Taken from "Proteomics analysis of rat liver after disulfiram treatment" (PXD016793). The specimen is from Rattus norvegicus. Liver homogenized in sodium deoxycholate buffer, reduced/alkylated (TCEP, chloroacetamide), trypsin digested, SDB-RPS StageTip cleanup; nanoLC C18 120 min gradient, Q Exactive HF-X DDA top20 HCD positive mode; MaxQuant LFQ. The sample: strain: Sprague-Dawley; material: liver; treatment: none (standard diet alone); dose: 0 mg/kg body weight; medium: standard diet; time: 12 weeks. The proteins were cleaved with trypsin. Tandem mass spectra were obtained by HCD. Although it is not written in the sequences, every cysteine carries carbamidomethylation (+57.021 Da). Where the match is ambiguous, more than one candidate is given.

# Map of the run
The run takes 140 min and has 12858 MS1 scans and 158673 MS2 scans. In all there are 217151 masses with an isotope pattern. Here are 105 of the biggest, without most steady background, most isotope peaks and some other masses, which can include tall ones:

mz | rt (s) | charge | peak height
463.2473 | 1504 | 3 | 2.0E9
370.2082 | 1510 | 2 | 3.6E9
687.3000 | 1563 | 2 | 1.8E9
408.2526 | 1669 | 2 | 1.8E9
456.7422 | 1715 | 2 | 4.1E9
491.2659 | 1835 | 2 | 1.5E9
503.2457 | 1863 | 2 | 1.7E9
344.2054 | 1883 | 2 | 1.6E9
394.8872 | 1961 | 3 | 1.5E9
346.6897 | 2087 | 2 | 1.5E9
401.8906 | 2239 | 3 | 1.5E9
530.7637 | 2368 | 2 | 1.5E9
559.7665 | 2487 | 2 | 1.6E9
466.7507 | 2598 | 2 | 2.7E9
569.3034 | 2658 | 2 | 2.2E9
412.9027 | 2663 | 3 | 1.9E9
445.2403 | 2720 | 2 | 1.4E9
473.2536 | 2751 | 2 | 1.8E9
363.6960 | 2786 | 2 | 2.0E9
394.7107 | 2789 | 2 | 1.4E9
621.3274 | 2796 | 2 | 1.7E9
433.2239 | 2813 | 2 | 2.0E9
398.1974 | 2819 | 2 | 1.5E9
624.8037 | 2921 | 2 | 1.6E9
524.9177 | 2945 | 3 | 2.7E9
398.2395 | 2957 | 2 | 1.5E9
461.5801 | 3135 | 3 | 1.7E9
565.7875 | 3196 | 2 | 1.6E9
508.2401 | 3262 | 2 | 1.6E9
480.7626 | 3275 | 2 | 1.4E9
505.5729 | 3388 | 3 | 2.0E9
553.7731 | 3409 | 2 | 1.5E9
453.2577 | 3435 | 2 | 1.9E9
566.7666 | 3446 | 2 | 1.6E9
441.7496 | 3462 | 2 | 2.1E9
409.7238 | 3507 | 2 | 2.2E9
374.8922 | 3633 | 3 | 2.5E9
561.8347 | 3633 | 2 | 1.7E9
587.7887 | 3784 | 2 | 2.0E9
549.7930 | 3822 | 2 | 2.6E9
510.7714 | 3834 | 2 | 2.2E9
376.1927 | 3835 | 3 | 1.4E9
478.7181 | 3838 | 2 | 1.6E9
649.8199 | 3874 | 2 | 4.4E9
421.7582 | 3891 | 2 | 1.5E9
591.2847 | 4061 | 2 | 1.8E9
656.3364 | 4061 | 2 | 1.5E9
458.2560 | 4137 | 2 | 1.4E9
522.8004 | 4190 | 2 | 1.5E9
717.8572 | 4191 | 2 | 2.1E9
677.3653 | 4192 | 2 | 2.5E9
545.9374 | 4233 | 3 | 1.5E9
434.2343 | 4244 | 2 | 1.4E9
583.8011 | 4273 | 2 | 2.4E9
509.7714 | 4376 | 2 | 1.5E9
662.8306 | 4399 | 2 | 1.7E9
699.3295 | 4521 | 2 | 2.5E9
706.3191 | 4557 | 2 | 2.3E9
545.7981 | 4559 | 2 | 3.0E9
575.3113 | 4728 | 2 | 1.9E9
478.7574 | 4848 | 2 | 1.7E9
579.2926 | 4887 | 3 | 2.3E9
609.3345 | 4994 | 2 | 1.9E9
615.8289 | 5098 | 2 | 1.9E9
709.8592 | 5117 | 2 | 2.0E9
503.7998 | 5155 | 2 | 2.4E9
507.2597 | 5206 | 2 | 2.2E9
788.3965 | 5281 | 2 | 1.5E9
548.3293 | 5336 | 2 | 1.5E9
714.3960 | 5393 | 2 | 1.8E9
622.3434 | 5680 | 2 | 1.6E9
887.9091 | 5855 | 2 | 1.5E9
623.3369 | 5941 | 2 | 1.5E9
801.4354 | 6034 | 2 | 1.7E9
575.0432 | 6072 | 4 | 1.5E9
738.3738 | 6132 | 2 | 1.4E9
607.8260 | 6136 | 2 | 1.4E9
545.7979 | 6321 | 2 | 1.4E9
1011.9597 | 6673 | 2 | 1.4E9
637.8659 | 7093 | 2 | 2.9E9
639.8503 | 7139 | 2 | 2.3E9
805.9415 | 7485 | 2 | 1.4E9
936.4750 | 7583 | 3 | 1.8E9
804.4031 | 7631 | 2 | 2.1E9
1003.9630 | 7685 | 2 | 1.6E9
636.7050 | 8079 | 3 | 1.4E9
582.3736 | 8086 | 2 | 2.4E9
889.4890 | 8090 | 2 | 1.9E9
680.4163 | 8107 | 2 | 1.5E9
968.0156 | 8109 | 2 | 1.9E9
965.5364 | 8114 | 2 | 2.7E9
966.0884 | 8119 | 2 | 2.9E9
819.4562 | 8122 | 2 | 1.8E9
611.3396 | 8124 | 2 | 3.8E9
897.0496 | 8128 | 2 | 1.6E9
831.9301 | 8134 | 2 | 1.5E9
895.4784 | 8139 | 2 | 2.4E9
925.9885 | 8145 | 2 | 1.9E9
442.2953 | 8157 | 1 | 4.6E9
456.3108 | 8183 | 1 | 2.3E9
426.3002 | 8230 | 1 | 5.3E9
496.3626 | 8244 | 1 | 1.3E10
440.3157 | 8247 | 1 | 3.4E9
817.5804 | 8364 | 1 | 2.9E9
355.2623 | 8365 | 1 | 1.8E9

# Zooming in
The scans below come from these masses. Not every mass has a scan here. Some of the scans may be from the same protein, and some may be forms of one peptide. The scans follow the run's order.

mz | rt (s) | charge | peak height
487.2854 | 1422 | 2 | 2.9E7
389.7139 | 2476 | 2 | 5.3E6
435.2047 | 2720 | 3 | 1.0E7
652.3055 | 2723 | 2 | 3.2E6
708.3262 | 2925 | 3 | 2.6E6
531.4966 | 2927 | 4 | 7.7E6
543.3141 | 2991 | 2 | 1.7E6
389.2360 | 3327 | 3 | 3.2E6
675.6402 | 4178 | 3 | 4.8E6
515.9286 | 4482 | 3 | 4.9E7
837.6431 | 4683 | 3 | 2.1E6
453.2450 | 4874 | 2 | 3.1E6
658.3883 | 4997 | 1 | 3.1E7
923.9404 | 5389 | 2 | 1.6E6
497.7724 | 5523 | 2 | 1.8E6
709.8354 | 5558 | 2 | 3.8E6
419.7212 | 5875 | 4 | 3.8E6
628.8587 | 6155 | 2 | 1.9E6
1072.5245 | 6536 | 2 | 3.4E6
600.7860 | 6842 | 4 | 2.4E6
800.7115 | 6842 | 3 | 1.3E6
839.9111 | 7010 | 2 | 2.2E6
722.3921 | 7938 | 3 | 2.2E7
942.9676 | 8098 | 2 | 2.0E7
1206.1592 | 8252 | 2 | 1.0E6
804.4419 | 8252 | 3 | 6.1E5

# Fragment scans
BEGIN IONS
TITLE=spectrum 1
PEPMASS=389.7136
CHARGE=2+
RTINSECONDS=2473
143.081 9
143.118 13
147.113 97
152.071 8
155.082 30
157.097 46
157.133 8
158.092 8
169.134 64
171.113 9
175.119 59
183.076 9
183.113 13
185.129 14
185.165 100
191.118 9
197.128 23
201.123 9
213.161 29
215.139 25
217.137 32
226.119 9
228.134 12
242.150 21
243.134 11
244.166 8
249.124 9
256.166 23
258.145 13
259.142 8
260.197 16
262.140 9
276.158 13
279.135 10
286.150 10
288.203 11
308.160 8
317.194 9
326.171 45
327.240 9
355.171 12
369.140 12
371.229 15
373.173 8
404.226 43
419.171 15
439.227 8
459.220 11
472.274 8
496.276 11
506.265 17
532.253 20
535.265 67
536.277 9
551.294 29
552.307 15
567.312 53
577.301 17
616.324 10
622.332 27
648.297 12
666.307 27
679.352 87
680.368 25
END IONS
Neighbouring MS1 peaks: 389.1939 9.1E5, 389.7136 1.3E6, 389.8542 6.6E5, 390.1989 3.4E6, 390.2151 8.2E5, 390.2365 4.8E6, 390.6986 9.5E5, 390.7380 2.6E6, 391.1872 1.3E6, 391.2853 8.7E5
Ions assigned: 175.119 [y1 +R]; 317.194 [y3 +AA]; 404.226 [y4 +S]; 551.294 [y5 +F]; 622.332 [y6 +A]; 679.352 [y7 +G]; 157.097 [b2 +VG]; 228.134 [b3 +A]; 158.092 [y1-NH3]
Rank 1: VGAFSAAR (near certain)
Source protein: Vitamin K-dependent protein S (Pros1, P53813)

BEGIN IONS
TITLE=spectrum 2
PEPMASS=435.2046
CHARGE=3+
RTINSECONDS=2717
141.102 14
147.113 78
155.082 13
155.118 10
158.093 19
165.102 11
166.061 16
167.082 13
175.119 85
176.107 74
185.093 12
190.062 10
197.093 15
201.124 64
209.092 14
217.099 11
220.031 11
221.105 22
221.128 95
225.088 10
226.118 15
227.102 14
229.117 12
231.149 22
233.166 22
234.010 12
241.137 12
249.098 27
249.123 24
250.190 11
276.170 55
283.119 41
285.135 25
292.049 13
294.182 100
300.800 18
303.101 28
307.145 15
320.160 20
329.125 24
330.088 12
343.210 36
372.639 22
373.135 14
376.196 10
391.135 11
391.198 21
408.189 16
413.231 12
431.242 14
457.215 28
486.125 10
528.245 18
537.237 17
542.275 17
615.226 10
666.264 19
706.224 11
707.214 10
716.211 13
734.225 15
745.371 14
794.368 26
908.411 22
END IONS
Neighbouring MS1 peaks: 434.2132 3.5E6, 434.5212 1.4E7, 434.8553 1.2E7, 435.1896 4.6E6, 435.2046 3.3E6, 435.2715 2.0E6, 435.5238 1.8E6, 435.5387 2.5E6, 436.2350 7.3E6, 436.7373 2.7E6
Ions assigned: 147.113 [y1 +K]; 307.145 [y2 +C]; 408.189 [y3 +T]; 537.237 [y4 +E]; 666.264 [y5 +E]; 794.368 [y6 +K]; 908.411 [y7 +N]; 528.245 [y8^2 +F]; 249.123 [b2 +FT]; 221.128 [a2]
Rank 1: FTFNKEETCK (near certain)
Source protein: Transmembrane 9 superfamily member 2 (Tm9sf2, Q66HG5)

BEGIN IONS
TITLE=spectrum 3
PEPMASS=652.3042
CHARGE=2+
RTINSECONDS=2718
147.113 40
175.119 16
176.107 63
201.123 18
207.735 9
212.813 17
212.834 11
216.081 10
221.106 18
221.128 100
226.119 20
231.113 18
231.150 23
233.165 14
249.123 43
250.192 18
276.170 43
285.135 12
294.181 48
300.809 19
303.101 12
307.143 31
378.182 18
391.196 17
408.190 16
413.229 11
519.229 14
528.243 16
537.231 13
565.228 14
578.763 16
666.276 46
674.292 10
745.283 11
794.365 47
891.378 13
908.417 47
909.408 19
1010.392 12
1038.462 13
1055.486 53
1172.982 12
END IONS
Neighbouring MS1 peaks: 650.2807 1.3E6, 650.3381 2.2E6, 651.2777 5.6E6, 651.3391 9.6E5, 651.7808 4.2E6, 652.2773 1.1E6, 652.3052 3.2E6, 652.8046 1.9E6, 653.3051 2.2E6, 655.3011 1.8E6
The same neutral mass as scan 2, in a different charge state and at about the same time. Shared peaks include scan 2's y1, y2, y3, y4, y5, y6, y7 and y8^2.
Ions assigned: 147.113 [y1 +K]; 307.143 [y2 +C]; 408.190 [y3 +T]; 537.231 [y4 +E]; 666.276 [y5 +E]; 794.365 [y6 +K]; 908.417 [y7 +N]; 1055.486 [y8 +F]; 528.243 [y8^2]; 578.763 [y9^2 +T]; 249.123 [b2 +FT]; 519.229 [y4-H2O]; 891.378 [y7-NH3]; 1038.462 [y8-NH3]; 231.113 [b2-H2O]; 378.182 [b3-H2O]; 221.128 [a2]
Rank 1: FTFNKEETCK (near certain)
Source protein: Transmembrane 9 superfamily member 2 (Tm9sf2, Q66HG5)

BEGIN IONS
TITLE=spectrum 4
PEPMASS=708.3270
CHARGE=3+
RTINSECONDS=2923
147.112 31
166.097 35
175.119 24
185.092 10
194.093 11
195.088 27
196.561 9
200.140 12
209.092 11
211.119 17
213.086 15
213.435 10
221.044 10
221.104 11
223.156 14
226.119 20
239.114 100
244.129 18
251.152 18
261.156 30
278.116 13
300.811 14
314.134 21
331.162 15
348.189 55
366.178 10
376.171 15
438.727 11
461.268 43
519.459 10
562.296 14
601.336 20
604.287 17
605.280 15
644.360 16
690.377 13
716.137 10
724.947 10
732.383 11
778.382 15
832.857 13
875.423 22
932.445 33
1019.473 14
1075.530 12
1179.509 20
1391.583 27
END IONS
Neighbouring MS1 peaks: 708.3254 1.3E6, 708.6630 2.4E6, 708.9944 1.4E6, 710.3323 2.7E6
Ions assigned: 147.112 [y1 +K]; 261.156 [y2 +N]; 348.189 [y3 +S]; 461.268 [y4 +I]; 778.382 [y7 +AMD]; 875.423 [y8 +P]; 932.445 [y9 +G]; 1019.473 [y10 +S]; 1179.509 [y11 +C]; 1391.583 [y13 +PD]; 239.114 [b2 +HT]; 376.171 [b3 +H]; 604.287 [b5 +ID]; 732.383 [b6 +K]; 244.129 [y2-NH3]; 331.162 [y3-NH3]; 221.104 [b2-H2O]; 211.119 [a2]; 185.092 [PD-CO internal]; 213.086 [PD internal]; 226.119 [GPA internal]; 366.178 [HID internal]
Rank 1: HTHIDKPDCSGPAMDISNK (near certain)
Source protein: Transmembrane 9 superfamily member 2 (Tm9sf2, Q66HG5)

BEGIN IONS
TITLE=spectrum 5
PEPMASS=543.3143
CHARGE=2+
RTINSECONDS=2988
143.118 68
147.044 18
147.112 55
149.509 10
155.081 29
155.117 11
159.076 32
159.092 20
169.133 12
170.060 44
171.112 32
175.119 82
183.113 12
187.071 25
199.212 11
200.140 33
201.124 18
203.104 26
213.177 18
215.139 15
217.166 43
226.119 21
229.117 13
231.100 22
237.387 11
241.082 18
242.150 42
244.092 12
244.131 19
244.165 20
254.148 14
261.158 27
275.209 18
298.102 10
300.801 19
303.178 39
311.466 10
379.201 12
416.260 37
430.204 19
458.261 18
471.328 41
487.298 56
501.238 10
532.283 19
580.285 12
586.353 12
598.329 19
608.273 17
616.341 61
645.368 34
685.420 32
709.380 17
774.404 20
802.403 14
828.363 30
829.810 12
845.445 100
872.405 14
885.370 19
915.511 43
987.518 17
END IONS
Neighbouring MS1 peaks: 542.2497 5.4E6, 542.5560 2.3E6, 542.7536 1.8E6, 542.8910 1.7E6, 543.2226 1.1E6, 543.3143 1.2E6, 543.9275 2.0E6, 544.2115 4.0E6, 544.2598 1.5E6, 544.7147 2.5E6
Ions assigned: 147.112 [y1 +K]; 275.209 [y2 +K]; 471.328 [y4 +PV]; 586.353 [y5 +D]; 685.420 [y6 +V]; 915.511 [y8 +TE]; 458.261 [y8^2]; 171.112 [b2 +GL]; 254.148 [b3-H2O]; 143.118 [a2]; 244.165 [a3]
Rank 1: GLTEVDPVKK (near certain)
Source protein: Elongator complex protein 1 (Elp1, Q8VHU4)

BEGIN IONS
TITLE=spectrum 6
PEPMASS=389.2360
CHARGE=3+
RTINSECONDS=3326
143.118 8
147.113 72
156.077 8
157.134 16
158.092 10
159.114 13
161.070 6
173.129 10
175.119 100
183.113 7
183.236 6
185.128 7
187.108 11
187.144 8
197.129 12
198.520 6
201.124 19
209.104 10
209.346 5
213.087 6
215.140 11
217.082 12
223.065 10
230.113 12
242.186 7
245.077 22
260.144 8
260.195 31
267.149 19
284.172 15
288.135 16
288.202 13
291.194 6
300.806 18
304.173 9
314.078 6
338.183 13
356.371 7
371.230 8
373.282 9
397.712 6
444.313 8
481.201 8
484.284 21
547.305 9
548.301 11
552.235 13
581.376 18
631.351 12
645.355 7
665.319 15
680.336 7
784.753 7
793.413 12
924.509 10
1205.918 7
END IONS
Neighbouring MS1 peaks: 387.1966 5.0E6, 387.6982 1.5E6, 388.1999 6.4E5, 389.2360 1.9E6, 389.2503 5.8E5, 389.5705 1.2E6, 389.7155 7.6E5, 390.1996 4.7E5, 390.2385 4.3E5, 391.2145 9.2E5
Ions assigned: 147.113 [y1 +K]; 260.195 [y2 +L]; 373.282 [y3 +I]; 187.144 [y3^2]; 444.313 [y4 +A]; 581.376 [y5 +H]; 291.194 [y5^2]; 924.509 [y8 +DEV]; 242.186 [b2 +LK]; 793.413 [b7]; 481.201 [DEVH internal]
Rank 1: LKDEVHAILK (near certain)
Source protein: Elongator complex protein 1 (Elp1, Q8VHU4)

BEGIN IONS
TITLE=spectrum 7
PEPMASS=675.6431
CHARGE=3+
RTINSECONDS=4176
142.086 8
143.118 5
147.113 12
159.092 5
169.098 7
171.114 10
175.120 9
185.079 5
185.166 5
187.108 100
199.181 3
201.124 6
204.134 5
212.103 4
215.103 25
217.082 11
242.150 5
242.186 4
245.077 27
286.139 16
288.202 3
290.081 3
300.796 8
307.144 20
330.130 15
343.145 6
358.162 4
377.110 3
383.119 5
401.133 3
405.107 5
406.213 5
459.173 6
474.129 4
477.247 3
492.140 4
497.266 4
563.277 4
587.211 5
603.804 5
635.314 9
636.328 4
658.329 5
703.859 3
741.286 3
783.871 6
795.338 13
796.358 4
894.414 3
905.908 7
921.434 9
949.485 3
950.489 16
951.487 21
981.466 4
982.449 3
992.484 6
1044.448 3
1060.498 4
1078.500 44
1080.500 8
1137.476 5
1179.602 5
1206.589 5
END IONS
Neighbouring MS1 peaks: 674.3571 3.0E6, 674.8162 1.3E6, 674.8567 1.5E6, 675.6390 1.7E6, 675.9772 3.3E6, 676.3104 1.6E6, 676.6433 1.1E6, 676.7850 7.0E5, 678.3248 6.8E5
Ions assigned: 147.113 [y1 +K]; 307.144 [y2 +C]; 406.213 [y3 +V]; 477.247 [y4 +A]; 635.314 [y6 +GT]; 795.338 [y7 +C]; 894.414 [y8 +V]; 981.466 [y9 +S]; 1078.500 [y10 +P]; 1206.589 [y11 +K]; 603.804 [y11^2]; 703.859 [y13^2 +SL]; 783.871 [y14^2 +C]; 905.908 [y16^2 +DE]; 215.103 [b2 +DV]; 330.130 [b3 +D]; 459.173 [b4 +E]; 1044.448 [b9]; 1060.498 [y10-H2O]; 187.108 [a2]; 143.118 [AV-CO internal]; 171.114 [AV internal]; 201.124 [SL internal]; 217.082 [DE-CO internal]; 242.186 [LK internal]; 245.077 [DE internal]; 290.081 [EC internal]; 377.110 [ECS internal]; 405.107 [DEC internal]; 492.140 [DECS internal]
Rank 1: DVDECSLKPSVCGTAVCK (near certain)
Source protein: Vitamin K-dependent protein S (Pros1, P53813)

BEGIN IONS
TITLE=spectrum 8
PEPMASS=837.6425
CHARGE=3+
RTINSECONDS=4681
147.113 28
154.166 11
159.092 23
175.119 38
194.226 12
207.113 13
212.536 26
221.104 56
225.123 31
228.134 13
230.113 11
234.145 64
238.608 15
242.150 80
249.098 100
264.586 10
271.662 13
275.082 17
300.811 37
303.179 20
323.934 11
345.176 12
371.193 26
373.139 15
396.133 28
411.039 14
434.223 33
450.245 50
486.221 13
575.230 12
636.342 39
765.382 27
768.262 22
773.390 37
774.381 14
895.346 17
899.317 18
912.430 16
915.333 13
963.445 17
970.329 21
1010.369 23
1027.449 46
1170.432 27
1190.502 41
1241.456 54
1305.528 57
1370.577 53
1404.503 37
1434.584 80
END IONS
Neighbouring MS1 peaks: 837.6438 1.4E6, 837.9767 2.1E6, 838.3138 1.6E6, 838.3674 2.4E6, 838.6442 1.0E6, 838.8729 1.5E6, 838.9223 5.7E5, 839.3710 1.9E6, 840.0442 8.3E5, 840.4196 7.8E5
Ions assigned: 147.113 [y1 +K]; 234.145 [y2 +S]; 434.223 [y4 +AE]; 895.346 [y7 +CWD]; 1010.369 [y8 +D]; 1170.432 [y9 +C]; 1241.456 [y10 +A]; 1404.503 [y11 +Y]; 249.098 [b2 +[Gln->pyro-Glu]-QH]; 396.133 [b3 +M[Oxidation]]; 768.262 [b6 +ENE]; 899.317 [b7 +M]; 970.329 [b8 +A]; 345.176 [y3-H2O]; 221.104 [a2]; 159.092 [Imm-W]
Rank 1: [Gln->pyro-Glu]-QHM[Oxidation]ENEMAHYACDCWDAESK (near certain)
Source protein: Glycine--tRNA ligase (Gars1, Q5I0G4)
Likely co-fragmented peptide: LQEDYDM[Oxidation]ESVFQR [z=2] - 175.119 [y1]; 242.150 [b2]; 303.179 [y2]; 371.193 [b3]; 450.245 [y3]; 486.221 [b4]; 636.342 [y5]; 1027.449 [y8]; 1434.584 [y11]

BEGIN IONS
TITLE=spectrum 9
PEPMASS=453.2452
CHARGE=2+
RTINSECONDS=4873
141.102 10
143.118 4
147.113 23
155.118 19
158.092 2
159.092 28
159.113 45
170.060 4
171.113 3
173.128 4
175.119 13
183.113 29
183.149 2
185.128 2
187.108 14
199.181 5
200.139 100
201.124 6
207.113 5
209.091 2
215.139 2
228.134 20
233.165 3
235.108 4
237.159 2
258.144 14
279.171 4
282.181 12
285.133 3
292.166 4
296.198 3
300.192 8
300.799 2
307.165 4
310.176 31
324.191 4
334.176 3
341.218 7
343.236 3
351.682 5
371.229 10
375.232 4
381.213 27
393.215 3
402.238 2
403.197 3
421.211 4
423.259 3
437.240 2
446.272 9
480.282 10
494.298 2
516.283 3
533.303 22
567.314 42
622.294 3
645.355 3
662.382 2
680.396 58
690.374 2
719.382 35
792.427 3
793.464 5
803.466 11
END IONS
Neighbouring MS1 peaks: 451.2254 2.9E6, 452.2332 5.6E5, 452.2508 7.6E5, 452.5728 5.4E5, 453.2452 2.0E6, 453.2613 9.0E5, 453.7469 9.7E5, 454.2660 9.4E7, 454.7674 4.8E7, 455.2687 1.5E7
Ions assigned: 175.119 [y1 +R]; 375.232 [y3 +LS]; 446.272 [y4 +A]; 533.303 [y5 +S]; 719.382 [y6 +W]; 187.108 [b2 +SV]; 158.092 [y1-NH3]; 351.682 [y6-NH3^2]; 159.113 [a2]; 159.092 [Imm-W]
Rank 1: SVWSALSR (near certain)
Source protein: RGD1560158 (Predicted), isoform CRA_b (Ndufaf2, A6I5J8)

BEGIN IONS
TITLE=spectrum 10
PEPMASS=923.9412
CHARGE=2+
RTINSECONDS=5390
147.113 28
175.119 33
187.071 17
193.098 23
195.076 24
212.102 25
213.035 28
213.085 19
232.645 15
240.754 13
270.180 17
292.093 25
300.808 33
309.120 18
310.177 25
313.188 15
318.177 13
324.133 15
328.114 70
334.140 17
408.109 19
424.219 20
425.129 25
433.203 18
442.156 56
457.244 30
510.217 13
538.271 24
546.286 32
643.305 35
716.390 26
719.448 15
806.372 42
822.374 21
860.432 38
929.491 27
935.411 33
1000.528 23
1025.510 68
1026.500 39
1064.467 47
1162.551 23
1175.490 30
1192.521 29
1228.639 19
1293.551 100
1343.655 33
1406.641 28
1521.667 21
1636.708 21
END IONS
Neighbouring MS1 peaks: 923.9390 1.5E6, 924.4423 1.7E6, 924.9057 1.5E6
Ions assigned: 147.113 [y1 +K]; 318.177 [y3 +GN]; 433.203 [y4 +D]; 546.286 [y5 +I]; 716.390 [y7 +AV]; 929.491 [y9 +NV]; 1000.528 [y10 +A]; 1228.639 [y12 +DL]; 1343.655 [y13 +D]
Rank 1: SSGNSADDLANVAVIDGNK (near certain)
Source protein: Elongator complex protein 1 (Elp1, Q8VHU4)
Likely co-fragmented peptide: NPDDITQEEYGEFYK [z=2] - 212.102 [b2]; 310.177 [y2]; 442.156 [b4]; 457.244 [y3]; 643.305 [y5]; 806.372 [y6]; 935.411 [y7]; 1293.551 [y10]; 1406.641 [y11]; 1521.667 [y12]

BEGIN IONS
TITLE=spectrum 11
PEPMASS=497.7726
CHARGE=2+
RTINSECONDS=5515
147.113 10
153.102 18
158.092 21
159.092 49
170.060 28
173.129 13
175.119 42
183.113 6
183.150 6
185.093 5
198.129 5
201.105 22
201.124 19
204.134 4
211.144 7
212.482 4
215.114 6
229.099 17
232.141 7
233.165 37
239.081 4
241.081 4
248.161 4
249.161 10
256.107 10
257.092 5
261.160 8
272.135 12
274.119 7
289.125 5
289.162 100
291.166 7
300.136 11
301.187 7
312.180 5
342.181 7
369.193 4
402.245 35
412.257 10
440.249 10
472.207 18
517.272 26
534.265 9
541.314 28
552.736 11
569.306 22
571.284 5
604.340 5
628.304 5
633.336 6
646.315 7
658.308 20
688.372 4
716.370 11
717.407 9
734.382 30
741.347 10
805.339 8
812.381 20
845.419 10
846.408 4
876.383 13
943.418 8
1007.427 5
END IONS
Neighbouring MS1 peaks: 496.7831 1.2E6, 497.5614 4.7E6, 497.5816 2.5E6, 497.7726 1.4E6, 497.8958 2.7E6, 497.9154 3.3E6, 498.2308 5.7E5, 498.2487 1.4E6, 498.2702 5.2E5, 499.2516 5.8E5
Ions assigned: 147.113 [y1 +K]; 291.166 [y3 +GS]; 534.265 [y5 +GW]; 633.336 [y6 +V]; 734.382 [y7 +T]; 261.160 [b2 +FI]; 716.370 [y7-H2O]; 233.165 [a2]; 159.092 [Imm-W]
Rank 1: FITVGWGSK (near certain)
Source protein: Elongator complex protein 1 (Elp1, Q8VHU4)
Likely co-fragmented peptide: WSLPMAM[Oxidation]SVCHR [z=3] - 175.119 [y1]; 274.119 [b2]; 312.180 [y2]; 472.207 [y3]; 658.308 [y5]; 805.339 [y6]; 876.383 [y7]; 1007.427 [y8]

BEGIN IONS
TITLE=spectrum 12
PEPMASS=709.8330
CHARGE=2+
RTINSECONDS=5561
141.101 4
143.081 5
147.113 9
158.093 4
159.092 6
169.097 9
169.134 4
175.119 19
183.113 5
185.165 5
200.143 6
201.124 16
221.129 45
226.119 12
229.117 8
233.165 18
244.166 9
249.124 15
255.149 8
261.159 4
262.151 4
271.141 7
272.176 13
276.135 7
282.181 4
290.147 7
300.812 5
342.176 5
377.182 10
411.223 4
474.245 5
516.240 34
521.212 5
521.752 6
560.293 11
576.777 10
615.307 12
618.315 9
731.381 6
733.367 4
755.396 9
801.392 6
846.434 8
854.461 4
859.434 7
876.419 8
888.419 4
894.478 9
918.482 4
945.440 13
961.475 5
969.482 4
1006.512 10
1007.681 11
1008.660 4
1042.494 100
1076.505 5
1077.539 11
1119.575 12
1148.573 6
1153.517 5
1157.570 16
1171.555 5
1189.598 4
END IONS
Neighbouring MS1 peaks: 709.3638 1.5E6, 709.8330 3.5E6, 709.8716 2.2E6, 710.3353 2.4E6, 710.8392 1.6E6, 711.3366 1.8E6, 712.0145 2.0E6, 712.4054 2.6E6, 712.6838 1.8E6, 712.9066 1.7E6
Ions assigned: 175.119 [y1 +R]; 290.147 [y2 +D]; 516.240 [y4 +PE]; 615.307 [y5 +V]; 801.392 [y6 +W]; 888.419 [y7 +S]; 945.440 [y8 +G]; 1042.494 [y9 +P]; 521.752 [y9^2]; 249.124 [b2 +TF]; 377.182 [b3 +Q]; 158.093 [y1-NH3]; 1153.517 [y10-NH3]; 576.777 [y10-H2O^2]; 221.129 [a2]; 226.119 [QP internal]; 276.135 [FQ internal]; 159.092 [Imm-W]
Rank 1: TFQPGSWVPEDR (very likely)
Source protein: RGD1560158 (Predicted), isoform CRA_b (Ndufaf2, A6I5J8)

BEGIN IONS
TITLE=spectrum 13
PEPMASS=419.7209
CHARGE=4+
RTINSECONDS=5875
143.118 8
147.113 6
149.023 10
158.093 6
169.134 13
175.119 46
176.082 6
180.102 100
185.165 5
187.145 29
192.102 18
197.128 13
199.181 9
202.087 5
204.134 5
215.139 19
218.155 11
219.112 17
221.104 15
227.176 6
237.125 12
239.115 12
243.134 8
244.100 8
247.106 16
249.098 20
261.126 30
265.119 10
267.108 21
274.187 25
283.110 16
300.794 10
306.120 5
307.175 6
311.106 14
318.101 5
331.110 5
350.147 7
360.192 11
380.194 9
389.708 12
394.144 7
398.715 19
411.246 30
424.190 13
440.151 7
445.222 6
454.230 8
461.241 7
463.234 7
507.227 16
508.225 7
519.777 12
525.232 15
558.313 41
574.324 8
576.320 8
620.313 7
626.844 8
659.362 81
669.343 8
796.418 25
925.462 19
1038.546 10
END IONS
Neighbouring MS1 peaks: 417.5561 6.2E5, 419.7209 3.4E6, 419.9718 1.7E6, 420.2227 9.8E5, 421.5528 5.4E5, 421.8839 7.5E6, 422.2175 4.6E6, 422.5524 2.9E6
Ions assigned: 175.119 [y1 +R]; 274.187 [y2 +V]; 411.246 [y3 +H]; 558.313 [y4 +F]; 659.362 [y5 +T]; 796.418 [y6 +H]; 398.715 [y6^2]; 925.462 [y7 +E]; 463.234 [y7^2]; 1038.546 [y8 +L]; 519.777 [y8^2]; 576.320 [y9^2 +I]; 626.844 [y10^2 +T]; 261.126 [b2 +IM[Oxidation]]; 424.190 [b3 +Y]; 525.232 [b4 +T]; 158.093 [y1-NH3]; 389.708 [y6-H2O^2]; 454.230 [y7-H2O^2]; 197.128 [b2-CH4SO]; 360.192 [b3-CH4SO]; 461.241 [b4-CH4SO]; 507.227 [b4-H2O]; 574.324 [b5-CH4SO]; 620.313 [b5-H2O]; 187.145 [TI-CO internal]; 199.181 [IL-CO internal]; 215.139 [TI internal]; 221.104 [HT-H2O internal]; 227.176 [IL internal]; 237.125 [YT-CO internal]; 239.115 [HT internal]; 243.134 [LE internal]; 247.106 [YT-H2O internal]; 249.098 [EH-H2O internal]; 265.119 [YT internal]; 267.108 [EH internal]; 283.110 [M[Oxidation]Y-CO internal]; 311.106 [M[Oxidation]Y internal]; 380.194 [LEH internal]
Rank 1: IM[Oxidation]YTILEHTFHVR (near certain)
Source protein: Glycine--tRNA ligase (Gars1, Q5I0G4)

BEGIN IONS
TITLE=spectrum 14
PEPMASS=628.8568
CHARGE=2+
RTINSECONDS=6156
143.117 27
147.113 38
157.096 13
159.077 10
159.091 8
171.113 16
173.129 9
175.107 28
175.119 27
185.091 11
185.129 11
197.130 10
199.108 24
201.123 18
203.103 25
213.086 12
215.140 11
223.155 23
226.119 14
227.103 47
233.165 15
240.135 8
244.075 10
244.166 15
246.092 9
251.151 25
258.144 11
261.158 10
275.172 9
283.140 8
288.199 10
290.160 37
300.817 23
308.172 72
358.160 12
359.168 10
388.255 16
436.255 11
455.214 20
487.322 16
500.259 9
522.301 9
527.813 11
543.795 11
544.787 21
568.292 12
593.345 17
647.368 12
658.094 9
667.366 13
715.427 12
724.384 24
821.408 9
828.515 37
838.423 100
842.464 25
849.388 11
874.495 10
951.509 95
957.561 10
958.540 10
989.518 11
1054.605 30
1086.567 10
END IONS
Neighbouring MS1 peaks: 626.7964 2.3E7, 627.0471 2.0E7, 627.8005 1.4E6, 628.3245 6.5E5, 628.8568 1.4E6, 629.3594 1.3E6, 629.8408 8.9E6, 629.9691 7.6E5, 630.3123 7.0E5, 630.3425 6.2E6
Ions assigned: 147.113 [y1 +K]; 275.172 [y2 +Q]; 388.255 [y3 +L]; 487.322 [y4 +V]; 715.427 [y6 +DI]; 828.515 [y7 +L]; 957.561 [y8 +E]; 1054.605 [y9 +P]; 527.813 [y9^2]; 203.103 [b2 +TT]; 258.144 [y2-NH3]; 185.091 [b2-H2O]; 175.107 [a2]; 358.160 [ELD internal]; 455.214 [PELD internal]; 667.366 [PELDIV internal]
Rank 1: TTPELDIVLQK (near certain)
Source protein: Elongator complex protein 1 (Elp1, Q8VHU4)
Likely co-fragmented peptide: GLHLNMAFISR [z=2] - 171.113 [b2]; 175.119 [y1]; 308.172 [b3]; 522.301 [y4]; 724.384 [y6]; 838.423 [y7]; 951.509 [y8]

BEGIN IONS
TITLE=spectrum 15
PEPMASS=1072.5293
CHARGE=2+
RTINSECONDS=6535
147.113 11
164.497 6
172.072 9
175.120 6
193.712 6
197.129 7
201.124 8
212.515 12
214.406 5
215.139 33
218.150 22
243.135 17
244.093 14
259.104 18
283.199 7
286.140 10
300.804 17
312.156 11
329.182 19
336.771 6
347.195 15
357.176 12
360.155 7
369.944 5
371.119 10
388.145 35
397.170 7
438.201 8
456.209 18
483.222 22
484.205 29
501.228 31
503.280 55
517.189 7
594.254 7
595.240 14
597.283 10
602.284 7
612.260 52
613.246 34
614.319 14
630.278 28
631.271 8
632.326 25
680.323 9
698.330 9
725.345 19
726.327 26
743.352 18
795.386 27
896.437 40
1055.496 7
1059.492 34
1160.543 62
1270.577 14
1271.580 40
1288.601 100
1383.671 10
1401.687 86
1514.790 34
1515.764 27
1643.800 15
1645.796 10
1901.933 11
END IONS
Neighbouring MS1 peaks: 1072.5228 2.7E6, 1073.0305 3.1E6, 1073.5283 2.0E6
Ions assigned: 147.113 [y1 +K]; 218.150 [y2 +A]; 347.195 [y3 +E]; 503.280 [y5 +GV]; 632.326 [y6 +E]; 795.386 [y7 +Y]; 896.437 [y8 +T]; 1059.492 [y9 +Y]; 1160.543 [y10 +T]; 1288.601 [y11 +Q]; 1401.687 [y12 +I]; 1514.790 [y13 +L]; 1643.800 [y14 +E]; 1901.933 [y17 +SGN]; 243.135 [b2 +EI]; 501.228 [b5 +SGN]; 630.278 [b6 +E]; 743.352 [b7 +L]; 201.124 [y2-NH3]; 329.182 [y3-H2O]; 614.319 [y6-H2O]; 1270.577 [y11-H2O]; 1271.580 [y11-NH3]; 1383.671 [y12-H2O]; 312.156 [b3-H2O]; 483.222 [b5-H2O]; 484.205 [b5-NH3]; 612.260 [b6-H2O]; 613.246 [b6-NH3]; 725.345 [b7-H2O]; 726.327 [b7-NH3]; 215.139 [a2]; 172.072 [GN internal]; 244.093 [NE internal]; 259.104 [SGN internal]; 286.140 [EGV internal]; 357.176 [NEL internal]; 388.145 [SGNE internal]
Rank 1: EISGNELIQTYTYEGVEAK (near certain)
Source protein: Fatty acid-binding protein, intestinal (Fabp2, P02693)

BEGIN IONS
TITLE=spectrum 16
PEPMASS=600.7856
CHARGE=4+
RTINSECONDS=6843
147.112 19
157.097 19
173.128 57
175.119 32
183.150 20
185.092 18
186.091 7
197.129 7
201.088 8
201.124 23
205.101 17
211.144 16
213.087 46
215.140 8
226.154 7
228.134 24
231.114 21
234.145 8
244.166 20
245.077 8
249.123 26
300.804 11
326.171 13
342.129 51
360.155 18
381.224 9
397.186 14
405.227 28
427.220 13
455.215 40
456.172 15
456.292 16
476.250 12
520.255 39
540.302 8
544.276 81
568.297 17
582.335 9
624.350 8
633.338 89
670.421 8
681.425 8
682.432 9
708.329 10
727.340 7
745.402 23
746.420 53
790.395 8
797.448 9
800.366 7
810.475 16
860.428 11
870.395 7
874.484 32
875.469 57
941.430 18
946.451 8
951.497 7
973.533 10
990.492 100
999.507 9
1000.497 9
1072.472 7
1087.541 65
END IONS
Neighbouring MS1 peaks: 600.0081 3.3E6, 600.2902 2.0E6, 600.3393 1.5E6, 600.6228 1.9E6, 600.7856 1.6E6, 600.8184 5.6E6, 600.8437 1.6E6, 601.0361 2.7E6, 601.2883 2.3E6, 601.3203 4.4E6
Ions assigned: 147.112 [y1 +K]; 244.166 [y2 +P]; 381.224 [y3 +H]; 624.350 [y5 +KD]; 951.497 [y8 +PTE]; 476.250 [y8^2]; 946.451 [y16^2]; 226.154 [y2-H2O]; 360.155 [b3-H2O]; 249.123 [a2]
Rank 1: EFTMAEIEHFVDPTEKDHPK (very likely)
Source protein: Glycine--tRNA ligase (Gars1, Q5I0G4)
Likely co-fragmented peptide: IPDEIIDMVR [z=2] - 175.119 [y1]; 211.144 [b2]; 326.171 [b3]; 405.227 [y3]; 455.215 [b4]; 520.255 [y4]; 568.297 [b5]; 633.338 [y5]; 746.420 [y6]; 875.469 [y7]; 990.492 [y8]; 1087.541 [y9]

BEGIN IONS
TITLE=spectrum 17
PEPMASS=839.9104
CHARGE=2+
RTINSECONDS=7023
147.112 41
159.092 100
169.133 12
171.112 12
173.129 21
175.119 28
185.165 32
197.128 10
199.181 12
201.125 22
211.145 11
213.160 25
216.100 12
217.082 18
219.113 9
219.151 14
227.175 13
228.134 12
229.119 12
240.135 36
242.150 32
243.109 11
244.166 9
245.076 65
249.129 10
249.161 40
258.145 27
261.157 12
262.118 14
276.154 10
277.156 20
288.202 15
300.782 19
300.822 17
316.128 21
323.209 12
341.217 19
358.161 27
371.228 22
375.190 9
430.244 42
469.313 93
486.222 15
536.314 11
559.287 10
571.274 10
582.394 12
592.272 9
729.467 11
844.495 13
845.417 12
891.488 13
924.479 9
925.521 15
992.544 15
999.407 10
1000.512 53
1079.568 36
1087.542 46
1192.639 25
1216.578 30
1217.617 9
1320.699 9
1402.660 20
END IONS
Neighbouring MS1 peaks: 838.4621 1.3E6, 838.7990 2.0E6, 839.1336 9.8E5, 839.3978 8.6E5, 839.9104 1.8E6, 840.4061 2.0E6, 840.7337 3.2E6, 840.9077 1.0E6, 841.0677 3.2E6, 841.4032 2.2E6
Ions assigned: 147.112 [y1 +K]; 430.244 [y3 +PW]; 559.287 [y4 +E]; 1000.512 [y9]; 1087.542 [y10 +S]; 1216.578 [y11 +E]; 1402.660 [y12 +W]; 277.156 [b2 +YL]; 592.272 [b4 +WE]; 249.161 [a2]; 240.135 [SAV-H2O internal]; 258.145 [SAV internal]; 571.274 [PSSAVE internal]; 159.092 [Imm-W]
Rank 1: YLWESPSSAVEPWK (near certain)
Source protein: Elongator complex protein 1 (Elp1, Q8VHU4)
Likely co-fragmented peptide: DEIQISTGNALFIEK [z=2] - 245.076 [b2]; 276.154 [y2]; 358.161 [b3]; 486.222 [b4]; 891.488 [y8]; 992.544 [y9]; 1079.568 [y10]

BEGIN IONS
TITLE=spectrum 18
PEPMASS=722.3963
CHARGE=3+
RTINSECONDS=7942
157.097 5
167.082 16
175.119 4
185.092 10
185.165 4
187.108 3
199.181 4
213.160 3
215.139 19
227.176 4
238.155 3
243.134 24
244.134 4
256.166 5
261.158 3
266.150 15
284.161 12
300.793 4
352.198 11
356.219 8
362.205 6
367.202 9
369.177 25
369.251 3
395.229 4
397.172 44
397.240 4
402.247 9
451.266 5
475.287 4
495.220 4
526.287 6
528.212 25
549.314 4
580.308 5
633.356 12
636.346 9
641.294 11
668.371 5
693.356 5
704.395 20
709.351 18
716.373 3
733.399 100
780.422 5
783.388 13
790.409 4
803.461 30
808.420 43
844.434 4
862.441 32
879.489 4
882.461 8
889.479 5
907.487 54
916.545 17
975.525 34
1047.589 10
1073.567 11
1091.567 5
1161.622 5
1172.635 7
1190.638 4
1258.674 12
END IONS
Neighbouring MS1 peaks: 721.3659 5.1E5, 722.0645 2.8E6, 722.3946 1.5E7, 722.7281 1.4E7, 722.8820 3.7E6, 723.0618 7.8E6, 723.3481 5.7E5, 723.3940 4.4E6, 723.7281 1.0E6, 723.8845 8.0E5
Ions assigned: 175.119 [y1 +R]; 402.247 [y4 +GLG]; 549.314 [y5 +F]; 636.346 [y6 +S]; 733.399 [y7 +P]; 367.202 [y7^2]; 862.441 [y8 +E]; 975.525 [y9 +I]; 1161.622 [y11 +SV]; 1258.674 [y12 +P]; 215.139 [b2 +TL]; 352.198 [b3 +H]; 451.266 [b4 +V]; 580.308 [b5 +E]; 709.351 [b6 +E]; 808.420 [b7 +V]; 907.487 [b8 +V]; 1091.567 [b10 +PS]; 1190.638 [b11 +V]; 882.461 [b16^2]; 716.373 [y7-NH3]; 844.434 [y8-H2O]; 790.409 [b7-H2O]; 889.479 [b8-H2O]; 1073.567 [b10-H2O]; 1172.635 [b11-H2O]; 780.422 [a7]; 879.489 [a8]; 157.097 [PS-CO internal]; 167.082 [PS-H2O internal]; 185.092 [PS internal]; 185.165 [VI-CO internal]; 187.108 [SV internal]; 213.160 [VI internal]; 243.134 [IE internal]; 266.150 [VPS-H2O internal]; 284.161 [VPS internal]; 495.220 [HVEE internal]; 526.287 [PSVIE internal]
Rank 1: TLHVEEVVPSVIEPSFGLGR (very likely)
Source protein: Glycine--tRNA ligase (Gars1, Q5I0G4)

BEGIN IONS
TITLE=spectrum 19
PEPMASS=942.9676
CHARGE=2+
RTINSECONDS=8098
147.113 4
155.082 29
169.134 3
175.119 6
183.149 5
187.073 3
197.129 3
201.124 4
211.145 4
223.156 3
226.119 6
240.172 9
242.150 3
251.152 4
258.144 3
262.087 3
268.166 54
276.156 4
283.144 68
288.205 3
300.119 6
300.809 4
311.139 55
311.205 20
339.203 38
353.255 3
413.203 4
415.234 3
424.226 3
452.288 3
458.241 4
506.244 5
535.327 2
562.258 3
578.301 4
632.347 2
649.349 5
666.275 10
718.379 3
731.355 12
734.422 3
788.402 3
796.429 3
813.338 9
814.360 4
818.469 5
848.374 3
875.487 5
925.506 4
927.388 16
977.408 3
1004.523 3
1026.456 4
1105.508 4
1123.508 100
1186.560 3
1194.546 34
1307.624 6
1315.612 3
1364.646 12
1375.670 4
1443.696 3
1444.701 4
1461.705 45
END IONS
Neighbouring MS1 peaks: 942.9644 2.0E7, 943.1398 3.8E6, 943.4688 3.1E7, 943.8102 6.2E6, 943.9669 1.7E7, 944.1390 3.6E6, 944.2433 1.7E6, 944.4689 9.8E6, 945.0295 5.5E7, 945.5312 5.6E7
Ions assigned: 147.113 [y1 +K]; 276.156 [y2 +E]; 506.244 [y4 +TE]; 666.275 [y5 +C]; 813.338 [y6 +F]; 927.388 [y7 +N]; 1026.456 [y8 +V]; 1123.508 [y9 +P]; 562.258 [y9^2]; 1194.546 [y10 +A]; 1307.624 [y11 +L]; 1364.646 [y12 +G]; 1461.705 [y13 +P]; 731.355 [y13^2]; 311.139 [b2 +FY]; 424.226 [b3 +L]; 578.301 [b5 +PG]; 258.144 [y2-H2O]; 1105.508 [y9-H2O]; 1443.696 [y13-H2O]; 283.144 [a2]; 155.082 [PG internal]; 169.134 [PV-CO internal]; 183.149 [LP-CO internal]; 197.129 [PV internal]; 211.145 [LP internal]; 242.150 [GLA internal]; 262.087 [CT internal]; 268.166 [LPG internal]; 339.203 [PGLA internal]; 458.241 [PVNF internal]; 535.327 [PGLAPV internal]; 1444.701 [y13-H2O M+1]
Rank 1: FYLPGLAPVNFCTEEK (near certain)
Source protein: Transmembrane 9 superfamily member 2 (Tm9sf2, Q66HG5)

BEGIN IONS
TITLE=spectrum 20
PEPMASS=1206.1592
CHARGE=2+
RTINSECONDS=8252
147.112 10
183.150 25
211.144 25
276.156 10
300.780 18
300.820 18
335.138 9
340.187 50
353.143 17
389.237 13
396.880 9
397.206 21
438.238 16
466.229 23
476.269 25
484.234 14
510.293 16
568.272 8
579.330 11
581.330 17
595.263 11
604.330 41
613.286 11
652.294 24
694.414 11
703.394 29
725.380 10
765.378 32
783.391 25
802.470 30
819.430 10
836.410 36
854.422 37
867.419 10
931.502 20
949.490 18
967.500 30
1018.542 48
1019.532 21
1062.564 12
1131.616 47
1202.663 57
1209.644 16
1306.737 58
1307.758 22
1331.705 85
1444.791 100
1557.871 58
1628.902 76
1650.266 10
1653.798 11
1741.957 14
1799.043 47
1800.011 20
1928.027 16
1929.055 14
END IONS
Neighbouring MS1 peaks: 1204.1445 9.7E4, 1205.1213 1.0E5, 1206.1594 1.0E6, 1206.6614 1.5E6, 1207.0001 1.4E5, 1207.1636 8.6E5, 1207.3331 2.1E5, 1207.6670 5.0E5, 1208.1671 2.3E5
Ions assigned: 147.112 [y1 +K]; 276.156 [y2 +E]; 389.237 [y3 +I]; 476.269 [y4 +S]; 604.330 [y5 +Q]; 703.394 [y6 +V]; 802.470 [y7 +V]; 931.502 [y8 +E]; 1018.542 [y9 +S]; 1131.616 [y10 +L]; 1202.663 [y11 +A]; 1331.705 [y12 +E]; 1444.791 [y13 +L]; 1557.871 [y14 +L]; 1628.902 [y15 +A]; 1799.043 [y17 +GL]; 1928.027 [y18 +E]; 484.234 [b5]; 613.286 [b6 +E]; 783.391 [b8 +GL]; 854.422 [b9 +A]; 967.500 [b10 +L]; 1209.644 [b12 +LE]; 353.143 [b4-H2O]; 466.229 [b5-H2O]; 595.263 [b6-H2O]; 652.294 [b7-H2O]; 765.378 [b8-H2O]; 836.410 [b9-H2O]; 949.490 [b10-H2O]; 1062.564 [b11-H2O]; 183.150 [PL-CO internal]; 211.144 [PL internal]; 340.187 [PLE internal]; 397.206 [PLEG internal]; 510.293 [PLEGL internal]; 581.330 [PLEGLA internal]
Rank 1: EGSPLEGLALLEALSEVVQSIEK (very likely)
Source protein: Elongator complex protein 1 (Elp1, Q8VHU4)

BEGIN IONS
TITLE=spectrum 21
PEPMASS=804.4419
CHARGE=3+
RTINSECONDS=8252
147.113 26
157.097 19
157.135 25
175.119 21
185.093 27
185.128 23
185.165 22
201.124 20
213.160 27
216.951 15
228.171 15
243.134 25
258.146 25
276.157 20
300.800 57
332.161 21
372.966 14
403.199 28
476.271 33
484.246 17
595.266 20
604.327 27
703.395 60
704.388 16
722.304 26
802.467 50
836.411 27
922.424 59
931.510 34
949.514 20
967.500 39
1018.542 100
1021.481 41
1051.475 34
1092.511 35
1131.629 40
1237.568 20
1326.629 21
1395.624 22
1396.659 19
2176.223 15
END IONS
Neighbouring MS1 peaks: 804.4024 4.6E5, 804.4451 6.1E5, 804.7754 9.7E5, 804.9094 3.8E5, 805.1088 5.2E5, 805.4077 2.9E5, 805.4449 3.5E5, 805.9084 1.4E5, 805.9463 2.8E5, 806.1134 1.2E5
Same neutral mass as scan 20, at another charge and at about the same time. Recurring here: scan 20's y2, y4, y5, y6, y7, y8, y9 and y10.
Ions assigned: 147.113 [y1 +K]; 276.157 [y2 +E]; 476.271 [y4 +SI]; 604.327 [y5 +Q]; 703.395 [y6 +V]; 802.467 [y7 +V]; 931.510 [y8 +E]; 1018.542 [y9 +S]; 1131.629 [y10 +L]; 484.246 [b5]; 967.500 [b10]; 258.146 [y2-H2O]; 595.266 [b6-H2O]; 836.411 [b9-H2O]; 949.514 [b10-H2O]; 157.097 [SP-CO internal]; 157.135 [LA-CO internal]; 185.093 [SP internal]; 185.128 [LA internal]; 201.124 [LS internal]; 243.134 [LE internal]
Rank 1: EGSPLEGLALLEALSEVVQSIEK (very likely)
Source protein: Elongator complex protein 1 (Elp1, Q8VHU4)

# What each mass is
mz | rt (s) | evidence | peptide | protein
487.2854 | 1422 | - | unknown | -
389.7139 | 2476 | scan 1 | VGAFSAAR | Pros1
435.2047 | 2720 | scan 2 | FTFNKEETCK | Tm9sf2
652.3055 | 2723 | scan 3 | FTFNKEETCK | Tm9sf2
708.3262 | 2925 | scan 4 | HTHIDKPDCSGPAMDISNK | Tm9sf2
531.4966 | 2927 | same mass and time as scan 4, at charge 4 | HTHIDKPDCSGPAMDISNK | Tm9sf2
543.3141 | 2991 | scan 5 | GLTEVDPVKK | Elp1
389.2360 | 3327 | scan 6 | LKDEVHAILK | Elp1
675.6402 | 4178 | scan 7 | DVDECSLKPSVCGTAVCK | Pros1
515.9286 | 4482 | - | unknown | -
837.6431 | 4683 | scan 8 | [Gln->pyro-Glu]-QHM[Oxidation]ENEMAHYACDCWDAESK | Gars1
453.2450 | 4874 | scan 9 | SVWSALSR | Ndufaf2
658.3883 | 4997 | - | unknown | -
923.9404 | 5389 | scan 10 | SSGNSADDLANVAVIDGNK | Elp1
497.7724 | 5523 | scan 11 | FITVGWGSK | Elp1
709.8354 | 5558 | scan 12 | TFQPGSWVPEDR | Ndufaf2
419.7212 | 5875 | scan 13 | IM[Oxidation]YTILEHTFHVR | Gars1
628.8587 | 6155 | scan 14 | TTPELDIVLQK | Elp1
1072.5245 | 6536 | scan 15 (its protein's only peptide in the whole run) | EISGNELIQTYTYEGVEAK | Fabp2 (rests on one peptide)
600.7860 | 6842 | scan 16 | EFTMAEIEHFVDPTEKDHPK | Gars1
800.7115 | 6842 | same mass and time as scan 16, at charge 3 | EFTMAEIEHFVDPTEKDHPK | Gars1
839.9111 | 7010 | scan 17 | YLWESPSSAVEPWK | Elp1
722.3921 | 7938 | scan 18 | TLHVEEVVPSVIEPSFGLGR | Gars1
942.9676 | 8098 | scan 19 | FYLPGLAPVNFCTEEK | Tm9sf2
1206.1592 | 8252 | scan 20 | EGSPLEGLALLEALSEVVQSIEK | Elp1
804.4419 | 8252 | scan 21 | EGSPLEGLALLEALSEVVQSIEK | Elp1

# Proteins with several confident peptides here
- Scans 1 and 7: 2 peptides of Vitamin K-dependent protein S (Pros1, P53813). These scans cover residues 94-101 and 201-218 of its 675 residues.
- Scans 2, 3, 4 and 19: 3 peptides of Transmembrane 9 superfamily member 2 (Tm9sf2, Q66HG5). These scans cover residues 36-51, 112-121 and 242-260 of its 663 residues.
- Scans 5, 6, 10, 11, 14, 17, 20 and 21: 7 peptides of Elongator complex protein 1 (Elp1, Q8VHU4). These scans cover residues 40-49, 158-166, 380-398, 580-593, 846-856 and 1208-1240 of its 1331 residues.
- Scans 8, 13, 16 and 18: 4 peptides of Glycine--tRNA ligase (Gars1, Q5I0G4). These scans cover residues 334-353, 420-439 and 553-585 of its 728 residues.
- Scans 9 and 12: 2 peptides of RGD1560158 (Predicted), isoform CRA_b (Ndufaf2, A6I5J8). These scans cover residues 10-17 and 152-163 of its 166 residues.